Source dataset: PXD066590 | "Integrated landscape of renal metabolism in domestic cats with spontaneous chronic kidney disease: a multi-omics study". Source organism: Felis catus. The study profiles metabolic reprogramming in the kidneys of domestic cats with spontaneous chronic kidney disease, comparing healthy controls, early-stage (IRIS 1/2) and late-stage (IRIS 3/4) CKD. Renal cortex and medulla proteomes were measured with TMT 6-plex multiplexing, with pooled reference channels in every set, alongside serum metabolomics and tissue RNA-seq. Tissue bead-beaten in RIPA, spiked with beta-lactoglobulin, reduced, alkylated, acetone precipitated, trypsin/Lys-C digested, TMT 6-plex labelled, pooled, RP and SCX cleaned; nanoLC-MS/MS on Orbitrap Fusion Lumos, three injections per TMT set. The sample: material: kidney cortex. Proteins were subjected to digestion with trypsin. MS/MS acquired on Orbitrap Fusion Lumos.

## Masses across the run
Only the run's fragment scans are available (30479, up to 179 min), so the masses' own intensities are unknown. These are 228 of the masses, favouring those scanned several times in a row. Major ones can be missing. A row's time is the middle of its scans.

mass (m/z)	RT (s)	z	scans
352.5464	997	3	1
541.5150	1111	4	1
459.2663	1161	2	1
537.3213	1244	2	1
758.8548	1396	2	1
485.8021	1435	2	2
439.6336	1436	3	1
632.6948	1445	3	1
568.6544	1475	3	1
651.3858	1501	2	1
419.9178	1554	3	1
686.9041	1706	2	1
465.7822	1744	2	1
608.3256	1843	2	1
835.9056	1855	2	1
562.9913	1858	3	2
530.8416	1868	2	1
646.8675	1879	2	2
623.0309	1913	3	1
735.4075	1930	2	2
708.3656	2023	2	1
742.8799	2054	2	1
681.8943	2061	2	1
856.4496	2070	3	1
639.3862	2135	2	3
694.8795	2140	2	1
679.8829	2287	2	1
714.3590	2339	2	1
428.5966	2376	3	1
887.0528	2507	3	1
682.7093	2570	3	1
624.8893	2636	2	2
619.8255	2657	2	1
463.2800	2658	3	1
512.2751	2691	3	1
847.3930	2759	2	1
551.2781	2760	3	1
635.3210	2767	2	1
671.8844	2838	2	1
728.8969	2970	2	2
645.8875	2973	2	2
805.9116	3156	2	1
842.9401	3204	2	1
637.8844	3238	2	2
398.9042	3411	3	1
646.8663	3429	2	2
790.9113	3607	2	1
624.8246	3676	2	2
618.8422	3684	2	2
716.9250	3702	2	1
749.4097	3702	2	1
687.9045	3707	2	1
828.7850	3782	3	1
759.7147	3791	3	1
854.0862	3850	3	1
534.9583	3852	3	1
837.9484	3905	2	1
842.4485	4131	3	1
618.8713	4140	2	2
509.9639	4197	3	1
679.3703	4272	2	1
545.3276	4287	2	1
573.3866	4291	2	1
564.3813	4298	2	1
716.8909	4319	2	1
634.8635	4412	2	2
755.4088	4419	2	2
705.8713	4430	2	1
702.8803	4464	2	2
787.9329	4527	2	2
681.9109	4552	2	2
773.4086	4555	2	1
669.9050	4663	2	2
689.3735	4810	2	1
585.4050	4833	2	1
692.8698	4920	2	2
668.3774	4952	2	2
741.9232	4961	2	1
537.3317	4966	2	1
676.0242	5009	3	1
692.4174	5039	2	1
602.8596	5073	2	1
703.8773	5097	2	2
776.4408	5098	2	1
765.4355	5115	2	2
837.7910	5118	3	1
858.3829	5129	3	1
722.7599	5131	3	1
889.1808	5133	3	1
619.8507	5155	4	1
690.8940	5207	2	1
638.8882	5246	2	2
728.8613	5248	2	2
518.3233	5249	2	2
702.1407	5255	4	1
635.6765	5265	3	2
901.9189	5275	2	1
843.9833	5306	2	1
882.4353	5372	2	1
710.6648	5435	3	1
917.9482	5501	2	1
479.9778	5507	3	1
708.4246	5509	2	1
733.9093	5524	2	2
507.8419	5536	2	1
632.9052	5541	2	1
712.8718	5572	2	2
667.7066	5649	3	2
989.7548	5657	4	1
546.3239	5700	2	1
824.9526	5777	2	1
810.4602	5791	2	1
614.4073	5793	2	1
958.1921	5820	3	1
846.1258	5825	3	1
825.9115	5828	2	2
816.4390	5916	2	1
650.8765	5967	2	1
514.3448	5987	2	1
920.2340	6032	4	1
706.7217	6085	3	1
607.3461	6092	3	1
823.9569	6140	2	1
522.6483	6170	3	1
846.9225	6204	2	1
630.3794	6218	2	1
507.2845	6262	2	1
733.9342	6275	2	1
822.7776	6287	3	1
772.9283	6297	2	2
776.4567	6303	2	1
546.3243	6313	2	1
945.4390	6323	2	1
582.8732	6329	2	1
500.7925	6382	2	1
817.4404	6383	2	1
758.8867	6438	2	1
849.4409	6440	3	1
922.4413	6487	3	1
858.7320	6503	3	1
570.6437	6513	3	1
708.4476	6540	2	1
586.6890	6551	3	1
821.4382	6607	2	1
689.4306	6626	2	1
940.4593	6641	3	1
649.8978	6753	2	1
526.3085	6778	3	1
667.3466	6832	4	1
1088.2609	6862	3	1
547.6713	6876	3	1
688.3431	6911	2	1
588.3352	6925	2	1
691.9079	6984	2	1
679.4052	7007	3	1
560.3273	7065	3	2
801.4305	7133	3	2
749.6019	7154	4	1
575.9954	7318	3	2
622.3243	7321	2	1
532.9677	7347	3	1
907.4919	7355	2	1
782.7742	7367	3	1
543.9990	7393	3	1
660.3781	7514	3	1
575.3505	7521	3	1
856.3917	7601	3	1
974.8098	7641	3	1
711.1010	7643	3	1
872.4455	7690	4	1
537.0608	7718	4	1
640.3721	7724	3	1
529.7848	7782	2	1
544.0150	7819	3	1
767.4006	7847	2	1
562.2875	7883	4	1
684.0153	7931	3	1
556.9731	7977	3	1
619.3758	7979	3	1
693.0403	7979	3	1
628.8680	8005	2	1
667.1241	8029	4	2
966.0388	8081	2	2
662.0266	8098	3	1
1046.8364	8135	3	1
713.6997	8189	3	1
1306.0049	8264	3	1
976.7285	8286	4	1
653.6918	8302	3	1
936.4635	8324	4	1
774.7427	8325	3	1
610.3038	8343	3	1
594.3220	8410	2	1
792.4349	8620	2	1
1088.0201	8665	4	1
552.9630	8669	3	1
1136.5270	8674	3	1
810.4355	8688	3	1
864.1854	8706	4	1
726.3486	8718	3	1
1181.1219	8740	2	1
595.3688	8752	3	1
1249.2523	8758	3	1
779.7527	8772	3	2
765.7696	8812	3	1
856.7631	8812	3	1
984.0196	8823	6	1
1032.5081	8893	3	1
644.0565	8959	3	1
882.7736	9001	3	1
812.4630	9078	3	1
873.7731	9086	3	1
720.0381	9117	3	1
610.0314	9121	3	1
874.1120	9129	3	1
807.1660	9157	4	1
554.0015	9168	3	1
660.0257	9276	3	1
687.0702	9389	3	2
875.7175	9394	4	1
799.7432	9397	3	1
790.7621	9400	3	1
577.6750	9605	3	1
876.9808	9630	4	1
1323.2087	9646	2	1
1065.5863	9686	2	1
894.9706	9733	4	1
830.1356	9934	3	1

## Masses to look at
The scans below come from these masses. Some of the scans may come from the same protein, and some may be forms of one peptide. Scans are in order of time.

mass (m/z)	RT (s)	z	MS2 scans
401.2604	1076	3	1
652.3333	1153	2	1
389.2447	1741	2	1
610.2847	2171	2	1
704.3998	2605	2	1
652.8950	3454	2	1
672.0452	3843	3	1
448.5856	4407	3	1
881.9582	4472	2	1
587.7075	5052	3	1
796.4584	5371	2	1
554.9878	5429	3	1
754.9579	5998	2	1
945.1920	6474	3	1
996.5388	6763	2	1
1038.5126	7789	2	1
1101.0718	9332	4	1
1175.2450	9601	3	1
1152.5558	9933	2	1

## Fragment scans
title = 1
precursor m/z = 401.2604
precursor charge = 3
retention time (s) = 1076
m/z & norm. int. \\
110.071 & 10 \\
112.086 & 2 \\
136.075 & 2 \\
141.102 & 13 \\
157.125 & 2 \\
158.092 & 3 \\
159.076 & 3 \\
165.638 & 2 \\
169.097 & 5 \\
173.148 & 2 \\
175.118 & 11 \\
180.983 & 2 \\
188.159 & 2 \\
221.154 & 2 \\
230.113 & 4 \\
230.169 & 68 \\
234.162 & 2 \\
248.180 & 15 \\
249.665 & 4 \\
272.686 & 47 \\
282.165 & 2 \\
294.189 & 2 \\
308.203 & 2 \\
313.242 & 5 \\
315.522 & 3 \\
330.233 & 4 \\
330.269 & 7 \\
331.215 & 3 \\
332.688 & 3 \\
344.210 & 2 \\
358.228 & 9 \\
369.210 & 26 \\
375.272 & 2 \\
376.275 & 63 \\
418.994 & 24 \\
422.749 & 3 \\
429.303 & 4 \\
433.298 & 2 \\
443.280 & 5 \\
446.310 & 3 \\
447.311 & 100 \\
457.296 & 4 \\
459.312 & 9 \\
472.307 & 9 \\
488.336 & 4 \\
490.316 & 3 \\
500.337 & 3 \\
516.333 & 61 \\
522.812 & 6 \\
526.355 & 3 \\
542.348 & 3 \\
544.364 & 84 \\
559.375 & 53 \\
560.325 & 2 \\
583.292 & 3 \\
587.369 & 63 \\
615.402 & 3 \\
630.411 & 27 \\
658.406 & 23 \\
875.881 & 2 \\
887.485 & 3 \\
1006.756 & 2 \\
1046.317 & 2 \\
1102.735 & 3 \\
Candidate: K[TMT6plex]TGAAPAK[TMT6plex]
Assignment confidence: 90%
Fragment matches: 141.102 internal-AP-CO | 159.076 internal-TG | 169.097 internal-AP | 221.154 b(2)-H2O++ | 230.113 internal-TGA | 230.169 tag ion | 249.665 b(3)-H2O++ | 272.686 y(3)++ | 294.189 b(4)++ | 308.203 y(4)++ | 330.269 a(1) | 376.275 y(1) | 429.303 y(2)-H2O | 447.311 y(2) | 459.312 b(2) | 488.336 a(3) | 516.333 b(3) | 526.355 y(3)-H2O | 544.364 y(3) | 559.375 a(4) | 587.369 b(4) | 615.402 y(4) | 630.411 a(5) | 658.406 b(5)

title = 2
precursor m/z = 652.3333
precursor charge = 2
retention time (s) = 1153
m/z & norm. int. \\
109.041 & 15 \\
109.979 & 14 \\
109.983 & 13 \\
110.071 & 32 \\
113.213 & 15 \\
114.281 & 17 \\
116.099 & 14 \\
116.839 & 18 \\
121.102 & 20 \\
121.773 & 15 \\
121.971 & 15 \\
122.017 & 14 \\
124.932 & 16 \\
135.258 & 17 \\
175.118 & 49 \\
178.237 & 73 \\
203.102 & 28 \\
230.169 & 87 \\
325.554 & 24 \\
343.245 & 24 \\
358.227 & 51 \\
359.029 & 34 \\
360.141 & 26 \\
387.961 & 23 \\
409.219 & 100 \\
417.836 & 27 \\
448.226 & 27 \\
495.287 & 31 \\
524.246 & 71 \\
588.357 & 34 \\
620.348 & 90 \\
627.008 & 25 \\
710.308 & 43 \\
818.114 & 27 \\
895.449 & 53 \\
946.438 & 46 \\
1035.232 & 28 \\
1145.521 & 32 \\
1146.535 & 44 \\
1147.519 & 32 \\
Candidate: [TMT6plex]-QHVADDYAR
Assignment confidence: 99%
Fragment matches: 110.071 imm H | 175.118 y(1) | 230.169 tag ion | 358.227 b(1) | 409.219 y(3) | 448.226 b(6)++ | 495.287 b(2) | 524.246 y(4) | 710.308 y(6) | 895.449 b(6) | 946.438 y(8)

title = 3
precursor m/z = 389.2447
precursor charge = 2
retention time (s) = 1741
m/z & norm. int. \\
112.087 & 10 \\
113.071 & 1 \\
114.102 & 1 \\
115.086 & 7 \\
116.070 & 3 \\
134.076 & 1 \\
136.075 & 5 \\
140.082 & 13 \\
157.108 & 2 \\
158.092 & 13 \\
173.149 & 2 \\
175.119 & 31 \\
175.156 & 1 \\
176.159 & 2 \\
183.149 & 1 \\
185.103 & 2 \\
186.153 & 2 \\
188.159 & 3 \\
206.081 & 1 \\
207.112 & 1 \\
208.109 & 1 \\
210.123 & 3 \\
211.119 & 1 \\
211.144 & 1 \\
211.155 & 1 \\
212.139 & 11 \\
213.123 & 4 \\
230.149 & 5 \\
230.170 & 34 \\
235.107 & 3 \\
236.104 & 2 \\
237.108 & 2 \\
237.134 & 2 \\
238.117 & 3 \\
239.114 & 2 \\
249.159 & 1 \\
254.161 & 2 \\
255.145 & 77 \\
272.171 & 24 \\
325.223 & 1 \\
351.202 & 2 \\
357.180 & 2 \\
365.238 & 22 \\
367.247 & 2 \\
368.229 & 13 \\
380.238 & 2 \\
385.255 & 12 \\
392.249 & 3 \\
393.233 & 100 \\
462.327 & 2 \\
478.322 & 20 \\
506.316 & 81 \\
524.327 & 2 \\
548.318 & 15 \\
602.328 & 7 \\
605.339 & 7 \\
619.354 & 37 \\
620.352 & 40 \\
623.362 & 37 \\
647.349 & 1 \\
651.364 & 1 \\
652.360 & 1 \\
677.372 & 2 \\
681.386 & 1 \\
Candidate: no peptide assigned

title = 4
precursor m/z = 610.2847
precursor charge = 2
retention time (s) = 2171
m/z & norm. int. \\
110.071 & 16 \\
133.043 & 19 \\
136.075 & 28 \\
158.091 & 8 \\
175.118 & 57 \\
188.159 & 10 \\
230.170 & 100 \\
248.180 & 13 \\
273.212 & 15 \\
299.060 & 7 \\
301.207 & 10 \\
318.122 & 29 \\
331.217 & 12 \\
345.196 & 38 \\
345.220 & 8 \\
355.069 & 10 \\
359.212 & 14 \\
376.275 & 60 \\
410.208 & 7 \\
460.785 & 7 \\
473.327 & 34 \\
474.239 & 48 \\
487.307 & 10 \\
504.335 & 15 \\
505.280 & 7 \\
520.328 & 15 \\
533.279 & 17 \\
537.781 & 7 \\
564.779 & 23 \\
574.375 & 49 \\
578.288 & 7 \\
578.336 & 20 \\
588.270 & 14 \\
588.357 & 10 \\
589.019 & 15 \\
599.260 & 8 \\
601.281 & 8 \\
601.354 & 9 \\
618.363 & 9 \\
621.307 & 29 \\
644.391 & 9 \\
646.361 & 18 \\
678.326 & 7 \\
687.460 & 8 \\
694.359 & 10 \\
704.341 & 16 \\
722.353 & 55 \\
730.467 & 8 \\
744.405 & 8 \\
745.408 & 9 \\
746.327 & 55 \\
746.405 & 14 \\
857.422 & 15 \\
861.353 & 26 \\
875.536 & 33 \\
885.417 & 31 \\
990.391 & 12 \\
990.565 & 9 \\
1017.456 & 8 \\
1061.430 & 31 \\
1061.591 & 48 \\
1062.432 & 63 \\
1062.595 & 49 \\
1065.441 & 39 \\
Candidate: [TMT6plex]-EDFTYC[Carbamidomethyl]R
Assignment confidence: 99%
Fragment matches: 133.043 imm C(cam) | 136.075 imm Y | 158.091 y(1)-NH3 | 175.118 y(1) | 230.170 tag ion | 318.122 y(2)-NH3 | 331.217 a(1) | 359.212 b(1) | 474.239 b(2) | 599.260 y(4) | 601.281 prec-H2O++ | 621.307 b(3) | 694.359 a(4) | 704.341 b(4)-H2O | 722.353 b(4) | 746.327 y(5) | 857.422 a(5) | 861.353 y(6) | 885.417 b(5)

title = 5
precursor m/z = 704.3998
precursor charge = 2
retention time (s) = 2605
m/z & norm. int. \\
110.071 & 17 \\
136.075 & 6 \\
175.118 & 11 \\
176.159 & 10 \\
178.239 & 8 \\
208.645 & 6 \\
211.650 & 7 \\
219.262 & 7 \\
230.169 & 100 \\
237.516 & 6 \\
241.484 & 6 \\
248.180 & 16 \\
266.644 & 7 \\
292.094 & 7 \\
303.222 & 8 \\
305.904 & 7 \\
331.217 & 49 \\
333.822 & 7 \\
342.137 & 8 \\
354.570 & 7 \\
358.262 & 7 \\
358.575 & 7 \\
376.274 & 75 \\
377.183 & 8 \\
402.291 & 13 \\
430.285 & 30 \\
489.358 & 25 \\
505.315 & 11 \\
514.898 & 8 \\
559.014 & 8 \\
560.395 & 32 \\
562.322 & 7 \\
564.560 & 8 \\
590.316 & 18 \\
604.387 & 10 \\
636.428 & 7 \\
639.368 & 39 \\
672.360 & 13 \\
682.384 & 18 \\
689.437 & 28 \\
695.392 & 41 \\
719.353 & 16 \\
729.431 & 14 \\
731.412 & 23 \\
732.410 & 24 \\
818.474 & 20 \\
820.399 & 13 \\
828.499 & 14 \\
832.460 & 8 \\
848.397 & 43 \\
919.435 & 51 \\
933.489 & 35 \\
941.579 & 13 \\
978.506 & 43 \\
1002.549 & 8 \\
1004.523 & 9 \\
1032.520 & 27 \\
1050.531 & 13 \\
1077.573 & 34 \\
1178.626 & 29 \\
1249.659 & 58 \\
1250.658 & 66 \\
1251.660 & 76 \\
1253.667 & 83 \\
Candidate: [TMT6plex]-TVC[Carbamidomethyl]EEALK[TMT6plex]
Assignment confidence: 99%
Fragment matches: 230.169 tag ion | 303.222 a(1) | 331.217 b(1) | 358.262 y(1)-H2O | 376.274 y(1) | 402.291 a(2) | 430.285 b(2) | 489.358 y(2) | 560.395 y(3) | 562.322 a(3) | 590.316 b(3) | 689.437 y(4) | 695.392 prec-H2O++ | 719.353 b(4) | 818.474 y(5) | 820.399 a(5) | 848.397 b(5) | 919.435 b(6) | 978.506 y(6) | 1004.523 a(7) | 1032.520 b(7) | 1077.573 y(7)

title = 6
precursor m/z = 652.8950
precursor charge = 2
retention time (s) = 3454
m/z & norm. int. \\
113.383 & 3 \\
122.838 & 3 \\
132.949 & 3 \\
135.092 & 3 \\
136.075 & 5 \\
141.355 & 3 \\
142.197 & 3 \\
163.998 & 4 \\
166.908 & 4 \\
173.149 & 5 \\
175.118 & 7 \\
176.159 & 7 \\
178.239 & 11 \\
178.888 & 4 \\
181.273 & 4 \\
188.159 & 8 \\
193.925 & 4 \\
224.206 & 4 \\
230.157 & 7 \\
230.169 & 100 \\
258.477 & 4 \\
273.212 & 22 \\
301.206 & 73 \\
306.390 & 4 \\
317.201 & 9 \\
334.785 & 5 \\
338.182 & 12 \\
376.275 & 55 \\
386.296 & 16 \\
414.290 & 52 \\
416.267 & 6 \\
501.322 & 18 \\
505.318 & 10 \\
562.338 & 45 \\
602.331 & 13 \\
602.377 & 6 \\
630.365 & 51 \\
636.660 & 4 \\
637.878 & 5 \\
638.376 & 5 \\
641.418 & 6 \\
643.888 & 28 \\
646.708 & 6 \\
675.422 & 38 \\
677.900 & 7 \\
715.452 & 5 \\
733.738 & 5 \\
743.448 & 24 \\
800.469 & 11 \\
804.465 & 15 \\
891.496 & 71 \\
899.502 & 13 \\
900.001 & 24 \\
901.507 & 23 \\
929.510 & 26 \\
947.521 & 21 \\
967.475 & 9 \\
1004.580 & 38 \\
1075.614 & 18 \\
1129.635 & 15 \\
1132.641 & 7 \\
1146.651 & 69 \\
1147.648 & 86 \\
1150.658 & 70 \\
Candidate: [TMT6plex]-AISELGEK[TMT6plex]
Assignment confidence: 99%
Fragment matches: 230.169 tag ion | 273.212 a(1) | 301.206 b(1) | 376.275 y(1) | 386.296 a(2) | 414.290 b(2) | 501.322 b(3) | 505.318 y(2) | 562.338 y(3) | 630.365 b(4) | 643.888 prec-H2O++ | 675.422 y(4) | 715.452 a(5) | 743.448 b(5) | 800.469 b(6) | 804.465 y(5) | 891.496 y(6) | 929.510 b(7) | 1004.580 y(7)

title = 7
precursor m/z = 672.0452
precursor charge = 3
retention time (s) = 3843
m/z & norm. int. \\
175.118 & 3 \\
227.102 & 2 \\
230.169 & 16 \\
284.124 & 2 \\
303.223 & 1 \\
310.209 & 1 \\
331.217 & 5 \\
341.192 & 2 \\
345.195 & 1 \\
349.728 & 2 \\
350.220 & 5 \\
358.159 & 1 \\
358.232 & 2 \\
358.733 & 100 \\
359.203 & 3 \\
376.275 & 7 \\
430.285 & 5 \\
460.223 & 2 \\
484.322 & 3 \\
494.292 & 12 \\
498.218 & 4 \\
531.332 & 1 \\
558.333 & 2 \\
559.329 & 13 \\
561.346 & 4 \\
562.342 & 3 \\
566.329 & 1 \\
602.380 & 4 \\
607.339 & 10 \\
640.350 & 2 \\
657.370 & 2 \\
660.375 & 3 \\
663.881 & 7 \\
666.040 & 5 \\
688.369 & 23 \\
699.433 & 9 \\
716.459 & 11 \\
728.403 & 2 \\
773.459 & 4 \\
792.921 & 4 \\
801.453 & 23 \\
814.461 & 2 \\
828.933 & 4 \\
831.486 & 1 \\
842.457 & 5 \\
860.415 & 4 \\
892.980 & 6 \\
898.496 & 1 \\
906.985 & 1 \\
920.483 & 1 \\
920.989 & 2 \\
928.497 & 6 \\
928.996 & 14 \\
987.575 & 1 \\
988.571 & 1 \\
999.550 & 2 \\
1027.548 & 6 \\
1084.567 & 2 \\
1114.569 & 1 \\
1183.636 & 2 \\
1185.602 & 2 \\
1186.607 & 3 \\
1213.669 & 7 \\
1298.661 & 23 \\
Candidate: [TMT6plex]-TVEELPEGVDPSRK[TMT6plex]
Assignment confidence: 99%
Fragment matches: 227.102 internal-PE | 230.169 tag ion | 284.124 internal-PEG | 303.223 a(1) | 310.209 y(3)++ | 331.217 b(1) | 341.192 internal-PSR | 349.728 y(4)-H2O++ | 350.220 y(4)-NH3++ | 358.159 internal-VEE | 358.733 y(4)++ | 376.275 y(1) | 430.285 b(2) | 494.292 y(7)++ | 498.218 internal-PEGVD | 531.332 a(3) | 559.329 b(3) | 602.380 y(3)-NH3 | 607.339 y(9)++ | 660.375 a(4) | 663.881 y(10)++ | 666.040 prec-H2O+++ | 688.369 b(4) | 699.433 y(4)-NH3 | 716.459 y(4) | 728.403 y(11)++ | 773.459 a(5) | 792.921 y(12)++ | 801.453 b(5) | 814.461 y(5)-NH3 | 831.486 y(5) | 842.457 y(13)++ | 987.575 y(7) | 988.571 y(7) iso1 | 999.550 a(7) | 1027.548 b(7) | 1084.567 b(8) | 1183.636 b(9) | 1213.669 y(9) | 1298.661 b(10)

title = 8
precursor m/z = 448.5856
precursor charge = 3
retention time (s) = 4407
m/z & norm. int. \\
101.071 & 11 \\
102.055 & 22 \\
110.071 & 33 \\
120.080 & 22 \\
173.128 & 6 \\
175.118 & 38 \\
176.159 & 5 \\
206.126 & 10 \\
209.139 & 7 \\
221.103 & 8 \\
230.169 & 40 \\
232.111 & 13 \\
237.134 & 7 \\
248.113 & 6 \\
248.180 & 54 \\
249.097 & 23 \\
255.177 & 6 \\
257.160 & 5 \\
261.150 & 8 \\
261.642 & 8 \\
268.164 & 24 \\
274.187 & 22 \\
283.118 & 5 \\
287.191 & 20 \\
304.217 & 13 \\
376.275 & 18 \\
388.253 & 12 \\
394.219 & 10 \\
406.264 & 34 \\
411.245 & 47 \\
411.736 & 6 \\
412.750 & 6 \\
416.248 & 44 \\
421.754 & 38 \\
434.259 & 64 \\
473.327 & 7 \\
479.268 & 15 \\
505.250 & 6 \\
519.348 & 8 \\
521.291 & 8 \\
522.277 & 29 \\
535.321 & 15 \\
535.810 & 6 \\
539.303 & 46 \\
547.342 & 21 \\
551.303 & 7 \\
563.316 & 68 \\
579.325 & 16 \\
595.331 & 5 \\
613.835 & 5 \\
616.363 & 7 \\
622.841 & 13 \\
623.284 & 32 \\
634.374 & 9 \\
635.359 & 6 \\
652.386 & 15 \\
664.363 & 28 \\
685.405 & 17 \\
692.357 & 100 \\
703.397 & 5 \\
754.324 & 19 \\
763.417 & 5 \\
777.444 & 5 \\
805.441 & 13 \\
Candidate: [TMT6plex]-WFEIQHVR
Assignment confidence: 99%
Fragment matches: 101.071 imm Q | 102.055 imm E | 110.071 imm H | 120.080 imm F | 175.118 y(1) | 206.126 y(3)++ | 209.139 internal-HV-CO | 230.169 tag ion | 237.134 internal-HV | 257.160 y(2)-NH3 | 261.150 y(6)+++ | 261.642 y(4)-NH3++ | 274.187 y(2) | 388.253 a(1) | 394.219 y(3)-NH3 | 411.245 y(3) | 416.248 b(1) | 521.291 y(4)-H2O | 522.277 y(4)-NH3 | 535.321 a(2) | 539.303 y(4) | 563.316 b(2) | 635.359 y(5)-NH3 | 652.386 y(5) | 664.363 a(3) | 692.357 b(3) | 763.417 y(6)-H2O | 777.444 a(4) | 805.441 b(4)

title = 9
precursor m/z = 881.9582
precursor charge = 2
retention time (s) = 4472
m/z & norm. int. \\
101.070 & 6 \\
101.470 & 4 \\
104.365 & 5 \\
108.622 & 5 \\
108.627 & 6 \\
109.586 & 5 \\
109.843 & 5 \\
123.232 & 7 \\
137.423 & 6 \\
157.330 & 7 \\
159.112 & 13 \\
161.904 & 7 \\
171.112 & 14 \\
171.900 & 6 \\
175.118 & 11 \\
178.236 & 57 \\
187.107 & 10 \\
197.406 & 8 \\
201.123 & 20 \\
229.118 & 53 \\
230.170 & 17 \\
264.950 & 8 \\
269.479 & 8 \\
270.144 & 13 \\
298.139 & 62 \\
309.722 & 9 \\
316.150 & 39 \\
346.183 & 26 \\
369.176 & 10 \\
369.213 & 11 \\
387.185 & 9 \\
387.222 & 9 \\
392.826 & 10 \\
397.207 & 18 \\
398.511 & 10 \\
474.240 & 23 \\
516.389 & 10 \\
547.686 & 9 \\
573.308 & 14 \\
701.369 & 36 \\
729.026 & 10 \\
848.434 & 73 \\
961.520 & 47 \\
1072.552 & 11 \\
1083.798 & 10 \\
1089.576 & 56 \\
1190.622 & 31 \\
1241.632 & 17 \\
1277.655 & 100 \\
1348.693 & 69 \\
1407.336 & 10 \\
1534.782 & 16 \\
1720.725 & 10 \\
Candidate: VESVASTQLFQVQGNR
Assignment confidence: 99%
Fragment matches: 101.070 imm Q | 159.112 internal-SV-CO | 171.112 internal-VA | 175.118 y(1) | 187.107 internal-SV | 201.123 a(2) | 229.118 b(2) | 298.139 b(3)-H2O | 316.150 b(3) | 346.183 y(3) | 387.185 internal-ESVA | 397.207 b(4)-H2O | 474.240 y(4) | 573.308 y(5) | 701.369 y(6) | 848.434 y(7) | 961.520 y(8) | 1072.552 y(9)-NH3 | 1089.576 y(9) | 1277.655 y(11) | 1348.693 y(12) | 1534.782 y(14)

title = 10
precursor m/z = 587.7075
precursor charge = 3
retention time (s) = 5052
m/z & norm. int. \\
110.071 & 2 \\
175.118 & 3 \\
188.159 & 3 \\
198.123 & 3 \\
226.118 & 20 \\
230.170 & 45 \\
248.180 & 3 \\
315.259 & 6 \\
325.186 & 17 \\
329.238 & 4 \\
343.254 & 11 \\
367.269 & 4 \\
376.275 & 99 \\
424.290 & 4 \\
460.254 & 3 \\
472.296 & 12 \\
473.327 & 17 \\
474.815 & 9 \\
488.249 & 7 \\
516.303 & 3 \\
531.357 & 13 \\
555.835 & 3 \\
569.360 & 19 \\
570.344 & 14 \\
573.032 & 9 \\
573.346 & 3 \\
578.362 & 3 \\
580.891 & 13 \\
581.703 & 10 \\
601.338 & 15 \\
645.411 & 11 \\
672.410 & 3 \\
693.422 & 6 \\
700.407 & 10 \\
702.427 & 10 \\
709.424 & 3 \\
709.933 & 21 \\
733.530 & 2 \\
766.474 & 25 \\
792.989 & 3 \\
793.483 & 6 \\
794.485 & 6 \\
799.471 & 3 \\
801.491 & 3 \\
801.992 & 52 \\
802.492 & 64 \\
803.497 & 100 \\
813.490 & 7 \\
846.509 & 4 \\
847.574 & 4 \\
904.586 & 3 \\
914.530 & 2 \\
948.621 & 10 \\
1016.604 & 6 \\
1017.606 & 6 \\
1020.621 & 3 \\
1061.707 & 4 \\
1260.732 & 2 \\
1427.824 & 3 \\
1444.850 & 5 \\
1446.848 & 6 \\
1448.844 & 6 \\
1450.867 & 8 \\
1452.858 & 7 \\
Candidate: [TMT6plex]-LEEVLTNK[TMT6plex]K[TMT6plex]
Assignment confidence: 99%
Fragment matches: 230.170 tag ion | 315.259 a(1) | 343.254 b(1) | 367.269 y(2)++ | 376.275 y(1) | 424.290 y(3)++ | 472.296 b(2) | 474.815 y(4)++ | 531.357 y(5)++ | 573.346 a(3) | 580.891 y(6)++ | 581.703 prec-H2O+++ | 601.338 b(3) | 645.411 y(7)++ | 672.410 a(4) | 693.422 b(8)++ | 700.407 b(4) | 709.933 y(8)++ | 733.530 y(2) | 813.490 b(5) | 847.574 y(3) | 914.530 b(6) | 948.621 y(4) | 1061.707 y(5)

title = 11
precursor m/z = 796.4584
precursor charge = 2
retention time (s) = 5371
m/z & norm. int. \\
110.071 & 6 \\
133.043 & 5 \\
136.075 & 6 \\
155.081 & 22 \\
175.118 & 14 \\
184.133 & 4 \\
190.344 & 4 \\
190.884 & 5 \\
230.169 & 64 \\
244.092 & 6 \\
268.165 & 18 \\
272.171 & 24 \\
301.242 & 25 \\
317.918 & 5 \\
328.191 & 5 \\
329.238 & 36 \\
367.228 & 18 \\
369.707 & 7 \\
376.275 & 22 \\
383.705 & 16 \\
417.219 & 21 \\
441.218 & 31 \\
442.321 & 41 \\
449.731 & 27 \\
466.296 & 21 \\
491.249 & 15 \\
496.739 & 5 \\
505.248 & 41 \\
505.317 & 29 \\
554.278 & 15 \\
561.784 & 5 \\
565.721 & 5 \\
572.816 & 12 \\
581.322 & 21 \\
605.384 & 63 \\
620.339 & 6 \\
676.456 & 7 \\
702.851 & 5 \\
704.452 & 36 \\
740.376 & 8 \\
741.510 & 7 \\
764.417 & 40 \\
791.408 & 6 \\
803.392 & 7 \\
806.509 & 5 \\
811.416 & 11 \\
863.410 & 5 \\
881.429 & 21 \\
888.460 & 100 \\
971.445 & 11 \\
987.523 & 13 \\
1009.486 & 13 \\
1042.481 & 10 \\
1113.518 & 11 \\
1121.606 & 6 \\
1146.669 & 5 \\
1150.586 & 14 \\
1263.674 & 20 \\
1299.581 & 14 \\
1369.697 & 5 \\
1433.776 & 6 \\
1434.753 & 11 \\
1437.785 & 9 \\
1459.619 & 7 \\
Candidate: [TMT6plex]-VLYVPGNDEK[TMT6plex]
Assignment confidence: 99%
Fragment matches: 136.075 imm Y | 230.169 tag ion | 301.242 a(1) | 329.238 b(1) | 376.275 y(1) | 442.321 b(2) | 505.317 y(2) | 605.384 b(3) | 620.339 y(3) | 676.456 a(4) | 704.452 b(4) | 791.408 y(5) | 888.460 y(6) | 987.523 y(7) | 1150.586 y(8) | 1263.674 y(9)

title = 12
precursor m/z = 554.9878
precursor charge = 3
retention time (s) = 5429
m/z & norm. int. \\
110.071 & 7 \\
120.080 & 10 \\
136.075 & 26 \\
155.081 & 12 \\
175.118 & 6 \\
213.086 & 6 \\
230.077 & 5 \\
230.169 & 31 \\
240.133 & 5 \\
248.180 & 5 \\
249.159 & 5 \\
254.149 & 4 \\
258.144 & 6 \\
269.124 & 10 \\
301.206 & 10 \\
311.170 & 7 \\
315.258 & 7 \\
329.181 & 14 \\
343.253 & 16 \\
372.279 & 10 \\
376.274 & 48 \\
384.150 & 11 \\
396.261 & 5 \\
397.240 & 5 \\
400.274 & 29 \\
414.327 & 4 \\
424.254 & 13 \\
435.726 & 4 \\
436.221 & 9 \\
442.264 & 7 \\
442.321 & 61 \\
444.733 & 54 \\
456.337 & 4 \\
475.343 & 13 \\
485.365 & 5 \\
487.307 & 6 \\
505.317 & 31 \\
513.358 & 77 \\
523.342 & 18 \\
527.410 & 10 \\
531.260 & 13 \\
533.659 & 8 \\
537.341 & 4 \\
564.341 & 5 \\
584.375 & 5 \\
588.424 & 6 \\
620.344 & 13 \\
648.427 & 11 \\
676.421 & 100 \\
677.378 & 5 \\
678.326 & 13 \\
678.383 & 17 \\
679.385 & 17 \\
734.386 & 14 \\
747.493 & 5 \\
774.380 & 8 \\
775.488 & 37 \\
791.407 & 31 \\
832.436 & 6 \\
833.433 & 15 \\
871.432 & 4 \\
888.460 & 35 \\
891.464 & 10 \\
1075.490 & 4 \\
Against scan 11, the neutral mass is about 71.04 Da heavier. The peaks in common include that scan's y(1), y(2), y(3), y(5) and y(6). Shifted by that mass: that scan's b(1) to 400.274 (b(2) here), b(2) to 513.358 (b(3) here), b(3) to 676.421 (b(4) here), b(4) to 775.488 (b(5) here).
Candidate: [TMT6plex]-AVLYVPGNDEK[TMT6plex]
Assignment confidence: 99%
Fragment matches: 136.075 imm Y | 155.081 internal-PG | 230.077 internal-ND | 230.169 tag ion | 254.149 internal-VPG | 269.124 internal-PGN | 301.206 b(1) | 372.279 a(2) | 376.274 y(1) | 384.150 internal-PGND | 400.274 b(2) | 435.726 y(6)-H2O++ | 436.221 y(6)-NH3++ | 444.733 y(6)++ | 485.365 a(3) | 487.307 y(2)-H2O | 505.317 y(2) | 513.358 b(3) | 620.344 y(3) | 648.427 a(4) | 676.421 b(4) | 734.386 y(4) | 747.493 a(5) | 774.380 y(5)-NH3 | 775.488 b(5) | 791.407 y(5) | 871.432 y(6)-NH3 | 888.460 y(6)

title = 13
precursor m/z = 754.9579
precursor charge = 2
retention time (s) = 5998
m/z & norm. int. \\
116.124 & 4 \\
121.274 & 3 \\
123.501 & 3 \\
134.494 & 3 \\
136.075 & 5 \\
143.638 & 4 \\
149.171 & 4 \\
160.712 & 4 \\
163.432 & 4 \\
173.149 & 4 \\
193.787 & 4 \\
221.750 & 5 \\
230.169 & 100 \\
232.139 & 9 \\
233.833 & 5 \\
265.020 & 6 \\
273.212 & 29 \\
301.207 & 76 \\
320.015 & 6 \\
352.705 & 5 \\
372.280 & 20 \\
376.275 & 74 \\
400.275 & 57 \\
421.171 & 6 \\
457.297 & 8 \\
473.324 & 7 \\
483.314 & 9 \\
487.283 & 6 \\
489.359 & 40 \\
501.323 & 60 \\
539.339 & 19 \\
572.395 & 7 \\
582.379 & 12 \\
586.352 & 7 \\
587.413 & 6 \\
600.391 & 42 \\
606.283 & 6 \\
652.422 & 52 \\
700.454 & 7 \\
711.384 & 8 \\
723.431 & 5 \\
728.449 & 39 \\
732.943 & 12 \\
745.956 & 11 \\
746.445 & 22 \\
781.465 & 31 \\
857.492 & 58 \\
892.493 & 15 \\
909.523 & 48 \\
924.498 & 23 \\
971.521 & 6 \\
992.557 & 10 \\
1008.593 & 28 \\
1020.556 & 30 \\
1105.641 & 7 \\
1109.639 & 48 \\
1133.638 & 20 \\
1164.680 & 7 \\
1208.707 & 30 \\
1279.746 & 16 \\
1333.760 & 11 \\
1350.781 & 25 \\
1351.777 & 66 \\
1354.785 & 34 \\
Candidate: [TMT6plex]-AVTVQEYLK[TMT6plex]
Assignment confidence: 99%
Fragment matches: 136.075 imm Y | 230.169 tag ion | 273.212 a(1) | 301.207 b(1) | 372.280 a(2) | 376.275 y(1) | 400.275 b(2) | 421.171 internal-QEY | 473.324 a(3) | 483.314 b(3)-H2O | 489.359 y(2) | 501.323 b(3) | 572.395 a(4) | 582.379 b(4)-H2O | 600.391 b(4) | 652.422 y(3) | 700.454 a(5) | 728.449 b(5) | 745.956 prec-H2O++ | 746.445 prec-NH3++ | 781.465 y(4) | 857.492 b(6) | 892.493 y(5)-NH3 | 909.523 y(5) | 992.557 a(7) | 1008.593 y(6) | 1020.556 b(7) | 1105.641 a(8) | 1109.639 y(7) | 1133.638 b(8) | 1208.707 y(8)

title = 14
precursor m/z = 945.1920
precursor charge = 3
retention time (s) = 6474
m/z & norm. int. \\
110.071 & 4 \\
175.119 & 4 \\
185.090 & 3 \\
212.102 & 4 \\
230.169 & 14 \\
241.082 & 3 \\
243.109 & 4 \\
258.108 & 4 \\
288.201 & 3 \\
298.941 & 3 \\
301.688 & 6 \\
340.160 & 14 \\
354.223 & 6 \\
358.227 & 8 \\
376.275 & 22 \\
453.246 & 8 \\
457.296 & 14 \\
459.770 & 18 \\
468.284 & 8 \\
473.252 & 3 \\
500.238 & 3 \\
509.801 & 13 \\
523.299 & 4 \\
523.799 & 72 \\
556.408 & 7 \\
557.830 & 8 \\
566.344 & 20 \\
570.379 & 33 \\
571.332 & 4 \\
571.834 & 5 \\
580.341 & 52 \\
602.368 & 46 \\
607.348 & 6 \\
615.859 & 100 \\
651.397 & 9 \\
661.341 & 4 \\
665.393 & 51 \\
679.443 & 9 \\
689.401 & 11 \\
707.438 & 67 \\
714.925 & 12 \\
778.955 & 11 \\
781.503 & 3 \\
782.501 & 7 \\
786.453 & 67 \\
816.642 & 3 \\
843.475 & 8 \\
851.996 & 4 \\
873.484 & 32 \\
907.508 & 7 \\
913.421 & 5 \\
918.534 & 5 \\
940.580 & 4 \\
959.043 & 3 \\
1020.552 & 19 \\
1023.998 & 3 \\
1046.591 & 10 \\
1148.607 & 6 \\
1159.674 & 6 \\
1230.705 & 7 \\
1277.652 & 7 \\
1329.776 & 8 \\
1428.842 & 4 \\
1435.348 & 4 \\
Candidate: [TMT6plex]-QVIHPNQIAVVQEQFSPSPEK[TMT6plex]
Assignment confidence: 99%
Fragment matches: 110.071 imm H | 185.090 internal-SP | 212.102 internal-PN | 230.169 tag ion | 243.109 internal-NQ | 258.108 internal-QE | 301.688 y(3)++ | 340.160 internal-PNQ | 354.223 b(4)++ | 358.227 b(1) | 376.275 y(1) | 453.246 internal-PNQI | 457.296 b(2) | 459.770 b(6)++ | 523.799 b(7)++ | 570.379 b(3) | 571.332 b(8)-H2O++ | 571.834 b(8)-H2O++ iso1 | 580.341 b(8)++ | 602.368 y(3) | 607.348 b(9)-NH3++ | 615.859 b(9)++ | 665.393 b(10)++ | 679.443 a(4) | 689.401 y(4) | 707.438 b(4) | 714.925 b(11)++ | 778.955 b(12)++ | 786.453 y(5) | 843.475 b(13)++ | 873.484 y(6) | 907.508 b(14)++ | 918.534 b(6) | 1020.552 y(7) | 1046.591 b(7) | 1148.607 y(8) | 1159.674 b(8) | 1230.705 b(9) | 1277.652 y(9) | 1329.776 b(10) | 1428.842 b(11)

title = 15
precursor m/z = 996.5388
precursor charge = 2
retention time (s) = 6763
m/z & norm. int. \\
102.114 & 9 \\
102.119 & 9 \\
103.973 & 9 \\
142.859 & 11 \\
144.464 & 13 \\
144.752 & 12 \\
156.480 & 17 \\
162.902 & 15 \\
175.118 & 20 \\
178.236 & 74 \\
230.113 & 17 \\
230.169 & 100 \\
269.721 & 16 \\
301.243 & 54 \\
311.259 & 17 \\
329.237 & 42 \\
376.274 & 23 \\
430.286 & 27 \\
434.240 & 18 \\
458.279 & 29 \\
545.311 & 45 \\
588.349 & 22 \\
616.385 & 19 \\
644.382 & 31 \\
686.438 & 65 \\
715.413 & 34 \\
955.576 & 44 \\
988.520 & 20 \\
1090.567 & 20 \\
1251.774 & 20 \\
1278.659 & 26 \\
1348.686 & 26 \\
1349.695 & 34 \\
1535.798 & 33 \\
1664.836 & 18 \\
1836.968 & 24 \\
Compared with scan 9, this peptide measures about 229.16 Da heavier. Recurring here: that scan's y(1) and y(12). Shifted by that mass: scan 9's b(2) to 458.279, b(3) to 545.311.
Candidate: [TMT6plex]-VESVASTQLFQVQGNR
Assignment confidence: 90%
Fragment matches: 175.118 y(1) | 230.169 tag ion | 301.243 a(1) | 329.237 b(1) | 430.286 a(2) | 458.279 b(2) | 545.311 b(3) | 616.385 a(4) | 644.382 b(4) | 715.413 b(5) | 1348.686 y(12) | 1349.695 y(12) iso1

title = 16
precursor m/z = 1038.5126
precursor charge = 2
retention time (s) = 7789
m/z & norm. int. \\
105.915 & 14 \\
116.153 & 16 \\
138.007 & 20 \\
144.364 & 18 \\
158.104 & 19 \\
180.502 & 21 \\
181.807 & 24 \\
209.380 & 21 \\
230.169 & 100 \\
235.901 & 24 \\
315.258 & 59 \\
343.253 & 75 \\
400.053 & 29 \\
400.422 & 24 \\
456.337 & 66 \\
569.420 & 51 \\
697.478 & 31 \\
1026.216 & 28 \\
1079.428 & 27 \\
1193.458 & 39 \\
Candidate: [TMT6plex]-LIIQWNGPESNC[Carbamidomethyl]MER
Assignment confidence: 90%
Fragment matches: 230.169 tag ion | 315.258 a(1) | 343.253 b(1) | 456.337 b(2) | 569.420 b(3) | 697.478 b(4) | 1079.428 y(9) | 1193.458 y(10)

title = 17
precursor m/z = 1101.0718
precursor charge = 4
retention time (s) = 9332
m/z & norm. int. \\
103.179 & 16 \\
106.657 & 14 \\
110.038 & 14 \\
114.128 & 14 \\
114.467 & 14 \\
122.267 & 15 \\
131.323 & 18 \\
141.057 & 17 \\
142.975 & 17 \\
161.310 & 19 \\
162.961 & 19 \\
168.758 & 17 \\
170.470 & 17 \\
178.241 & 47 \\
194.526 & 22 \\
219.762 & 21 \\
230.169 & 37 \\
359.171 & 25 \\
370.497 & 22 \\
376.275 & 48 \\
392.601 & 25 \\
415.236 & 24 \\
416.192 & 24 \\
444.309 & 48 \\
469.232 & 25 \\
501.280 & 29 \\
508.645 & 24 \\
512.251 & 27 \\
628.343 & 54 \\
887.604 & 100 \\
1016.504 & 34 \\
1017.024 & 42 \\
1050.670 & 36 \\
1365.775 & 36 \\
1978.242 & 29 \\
Candidate: NPFGLVPVLENSQGQLIYESAITC[Carbamidomethyl]EYLDEAYPGK[TMT6plex]K[TMT6plex]
Assignment confidence: 60%
Fragment matches: 230.169 tag ion | 359.171 b(3) | 376.275 y(1) | 415.236 internal-PFGL | 416.192 b(4) | 444.309 y(4)++ | 512.251 b(5)-NH3 | 628.343 b(6) | 887.604 y(4) | 1050.670 y(5) | 1365.775 y(8)

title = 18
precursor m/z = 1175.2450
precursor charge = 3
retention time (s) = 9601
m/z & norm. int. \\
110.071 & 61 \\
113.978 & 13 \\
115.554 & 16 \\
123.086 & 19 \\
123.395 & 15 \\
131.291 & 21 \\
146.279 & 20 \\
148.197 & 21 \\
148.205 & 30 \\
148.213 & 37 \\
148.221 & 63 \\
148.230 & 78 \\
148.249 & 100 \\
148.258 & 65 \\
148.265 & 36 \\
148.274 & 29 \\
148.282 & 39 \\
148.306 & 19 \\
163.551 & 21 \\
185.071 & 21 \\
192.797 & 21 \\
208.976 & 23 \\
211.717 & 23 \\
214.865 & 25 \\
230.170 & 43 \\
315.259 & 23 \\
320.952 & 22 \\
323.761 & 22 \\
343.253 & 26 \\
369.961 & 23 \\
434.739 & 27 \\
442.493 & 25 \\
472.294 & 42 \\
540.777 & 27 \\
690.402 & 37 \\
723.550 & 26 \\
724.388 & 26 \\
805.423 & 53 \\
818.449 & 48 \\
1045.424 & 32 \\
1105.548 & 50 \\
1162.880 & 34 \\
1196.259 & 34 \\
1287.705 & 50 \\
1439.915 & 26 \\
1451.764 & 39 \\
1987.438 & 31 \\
Candidate: [TMT6plex]-LEFAN[Deamidated]GGWVMNDEAATHYGAIIDQMTLGLR
Assignment confidence: 60%
Fragment matches: 110.071 imm H | 230.170 tag ion | 315.259 a(1) | 343.253 b(1) | 472.294 b(2) | 690.402 b(4) | 805.423 b(5) | 818.449 y(7) | 1105.548 b(8) | 1287.705 y(12)

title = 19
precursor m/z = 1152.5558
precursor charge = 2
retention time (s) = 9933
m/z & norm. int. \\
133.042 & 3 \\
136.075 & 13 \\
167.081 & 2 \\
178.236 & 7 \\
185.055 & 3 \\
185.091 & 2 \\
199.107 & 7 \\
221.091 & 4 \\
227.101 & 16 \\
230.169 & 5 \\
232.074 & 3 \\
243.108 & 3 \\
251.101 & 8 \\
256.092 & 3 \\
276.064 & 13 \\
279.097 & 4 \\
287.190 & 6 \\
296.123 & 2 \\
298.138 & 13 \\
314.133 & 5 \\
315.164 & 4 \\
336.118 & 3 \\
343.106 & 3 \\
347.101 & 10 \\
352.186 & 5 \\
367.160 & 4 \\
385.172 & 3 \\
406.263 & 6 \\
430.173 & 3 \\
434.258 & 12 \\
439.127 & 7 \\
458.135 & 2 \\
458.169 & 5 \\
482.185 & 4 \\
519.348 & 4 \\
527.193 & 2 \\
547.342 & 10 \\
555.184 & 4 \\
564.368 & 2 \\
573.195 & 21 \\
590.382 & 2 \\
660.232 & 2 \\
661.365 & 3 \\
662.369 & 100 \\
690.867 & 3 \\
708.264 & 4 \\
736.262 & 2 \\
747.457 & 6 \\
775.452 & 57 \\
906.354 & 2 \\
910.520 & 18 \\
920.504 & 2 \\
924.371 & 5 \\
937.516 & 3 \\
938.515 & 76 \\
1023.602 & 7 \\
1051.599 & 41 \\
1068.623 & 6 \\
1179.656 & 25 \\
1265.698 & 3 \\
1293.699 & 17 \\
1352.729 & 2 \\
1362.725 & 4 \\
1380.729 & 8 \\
Candidate: [TMT6plex]-GFLDLYLQNSPEAC[Carbamidomethyl]DYGL
Assignment confidence: 99%
Fragment matches: 133.042 imm C(cam) | 136.075 imm Y | 167.081 internal-SP-H2O | 185.091 internal-SP | 199.107 internal-PE-CO | 221.091 internal-YG | 227.101 internal-PE | 230.169 tag ion | 232.074 internal-AC[Carbamidomethyl] | 243.108 internal-QN | 251.101 internal-DY-CO | 276.064 internal-C[Carbamidomethyl]D | 279.097 internal-DY | 287.190 b(1) | 296.123 internal-SPE-H2O | 298.138 internal-PEA | 314.133 internal-SPE | 336.118 internal-DYG | 347.101 internal-AC[Carbamidomethyl]D | 352.186 y(3) | 385.172 internal-SPEA | 406.263 a(2) | 434.258 b(2) | 439.127 internal-C[Carbamidomethyl]DY | 458.169 internal-PEAC[Carbamidomethyl] | 519.348 a(3) | 547.342 b(3) | 573.195 internal-PEAC[Carbamidomethyl]D | 662.369 b(4) | 736.262 internal-PEAC[Carbamidomethyl]DY | 747.457 a(5) | 775.452 b(5) | 906.354 y(8)-H2O | 910.520 a(6) | 920.504 b(6)-H2O | 924.371 y(8) | 938.515 b(6) | 1023.602 a(7) | 1051.599 b(7) | 1179.656 b(8) | 1265.698 a(9) | 1293.699 b(9) | 1352.729 a(10) | 1362.725 b(10)-H2O | 1380.729 b(10)

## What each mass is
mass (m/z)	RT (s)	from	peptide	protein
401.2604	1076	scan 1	K[TMT6plex]TGAAPAK[TMT6plex]	DLST
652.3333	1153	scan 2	[TMT6plex]-QHVADDYAR	MAN2B1
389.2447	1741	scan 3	unknown	-
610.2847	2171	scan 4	[TMT6plex]-EDFTYC[Carbamidomethyl]R	MAN2B1
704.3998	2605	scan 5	[TMT6plex]-TVC[Carbamidomethyl]EEALK[TMT6plex]	CLYBL
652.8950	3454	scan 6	[TMT6plex]-AISELGEK[TMT6plex]	DLST
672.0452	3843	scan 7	[TMT6plex]-TVEELPEGVDPSRK[TMT6plex]	VIL1
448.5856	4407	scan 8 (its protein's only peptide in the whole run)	[TMT6plex]-WFEIQHVR	RNASE6 (rests on one peptide)
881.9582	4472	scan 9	VESVASTQLFQVQGNR	VIL1
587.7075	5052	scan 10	[TMT6plex]-LEEVLTNK[TMT6plex]K[TMT6plex]	GSTO1
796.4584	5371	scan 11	[TMT6plex]-VLYVPGNDEK[TMT6plex]	CLYBL
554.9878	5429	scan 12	[TMT6plex]-AVLYVPGNDEK[TMT6plex]	CLYBL
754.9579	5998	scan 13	[TMT6plex]-AVTVQEYLK[TMT6plex]	VIL1
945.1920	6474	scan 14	[TMT6plex]-QVIHPNQIAVVQEQFSPSPEK[TMT6plex]	CLYBL
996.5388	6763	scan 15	[TMT6plex]-VESVASTQLFQVQGNR	VIL1
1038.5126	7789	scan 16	[TMT6plex]-LIIQWNGPESNC[Carbamidomethyl]MER	VIL1
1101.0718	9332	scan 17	NPFGLVPVLENSQGQLIYESAITC[Carbamidomethyl]EYLDEAYPGK[TMT6plex]K[TMT6plex] (uncertain)	GSTO1, if the peptide is right
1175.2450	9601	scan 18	[TMT6plex]-LEFAN[Deamidated]GGWVMNDEAATHYGAIIDQMTLGLR (uncertain)	MAN2B1, if the peptide is right
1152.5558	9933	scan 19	[TMT6plex]-GFLDLYLQNSPEAC[Carbamidomethyl]DYGL	GSTO1

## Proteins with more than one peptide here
- Scans 1 and 6: 2 peptides of Dihydrolipoyllysine-residue succinyltransferase component of 2-oxoglutarate dehydrogenase complex, mitochondrial (DLST, A0ABI8ACZ6). These scans cover residues 150-157 and 352-359 of its 459 residues.
- Scans 2 and 4: 2 peptides of Lysosomal alpha-mannosidase (MAN2B1, O46432). These scans cover residues 457-465 and 490-496 of its 1007 residues. Scan 18 may belong here too.
- Scans 5, 11, 12 and 14: 4 peptides of Citramalyl-CoA lyase (CLYBL, A0ABI7WN51). These scans cover residues 138-148, 272-279 and 361-381 of its 431 residues.
- Scans 7, 9, 13, 15 and 16: 4 peptides of Villin-1 (VIL1, A0ABI7YPH3). These scans cover residues 173-187, 509-524, 675-683 and 776-789 of its 827 residues.
- Scans 10 and 19: 2 peptides of Glutathione-dependent dehydroascorbate reductase (GSTO1, A0ABI7VZB1). These scans cover residues 228-236 and 299-316 of its 316 residues. Scan 17 may belong here too.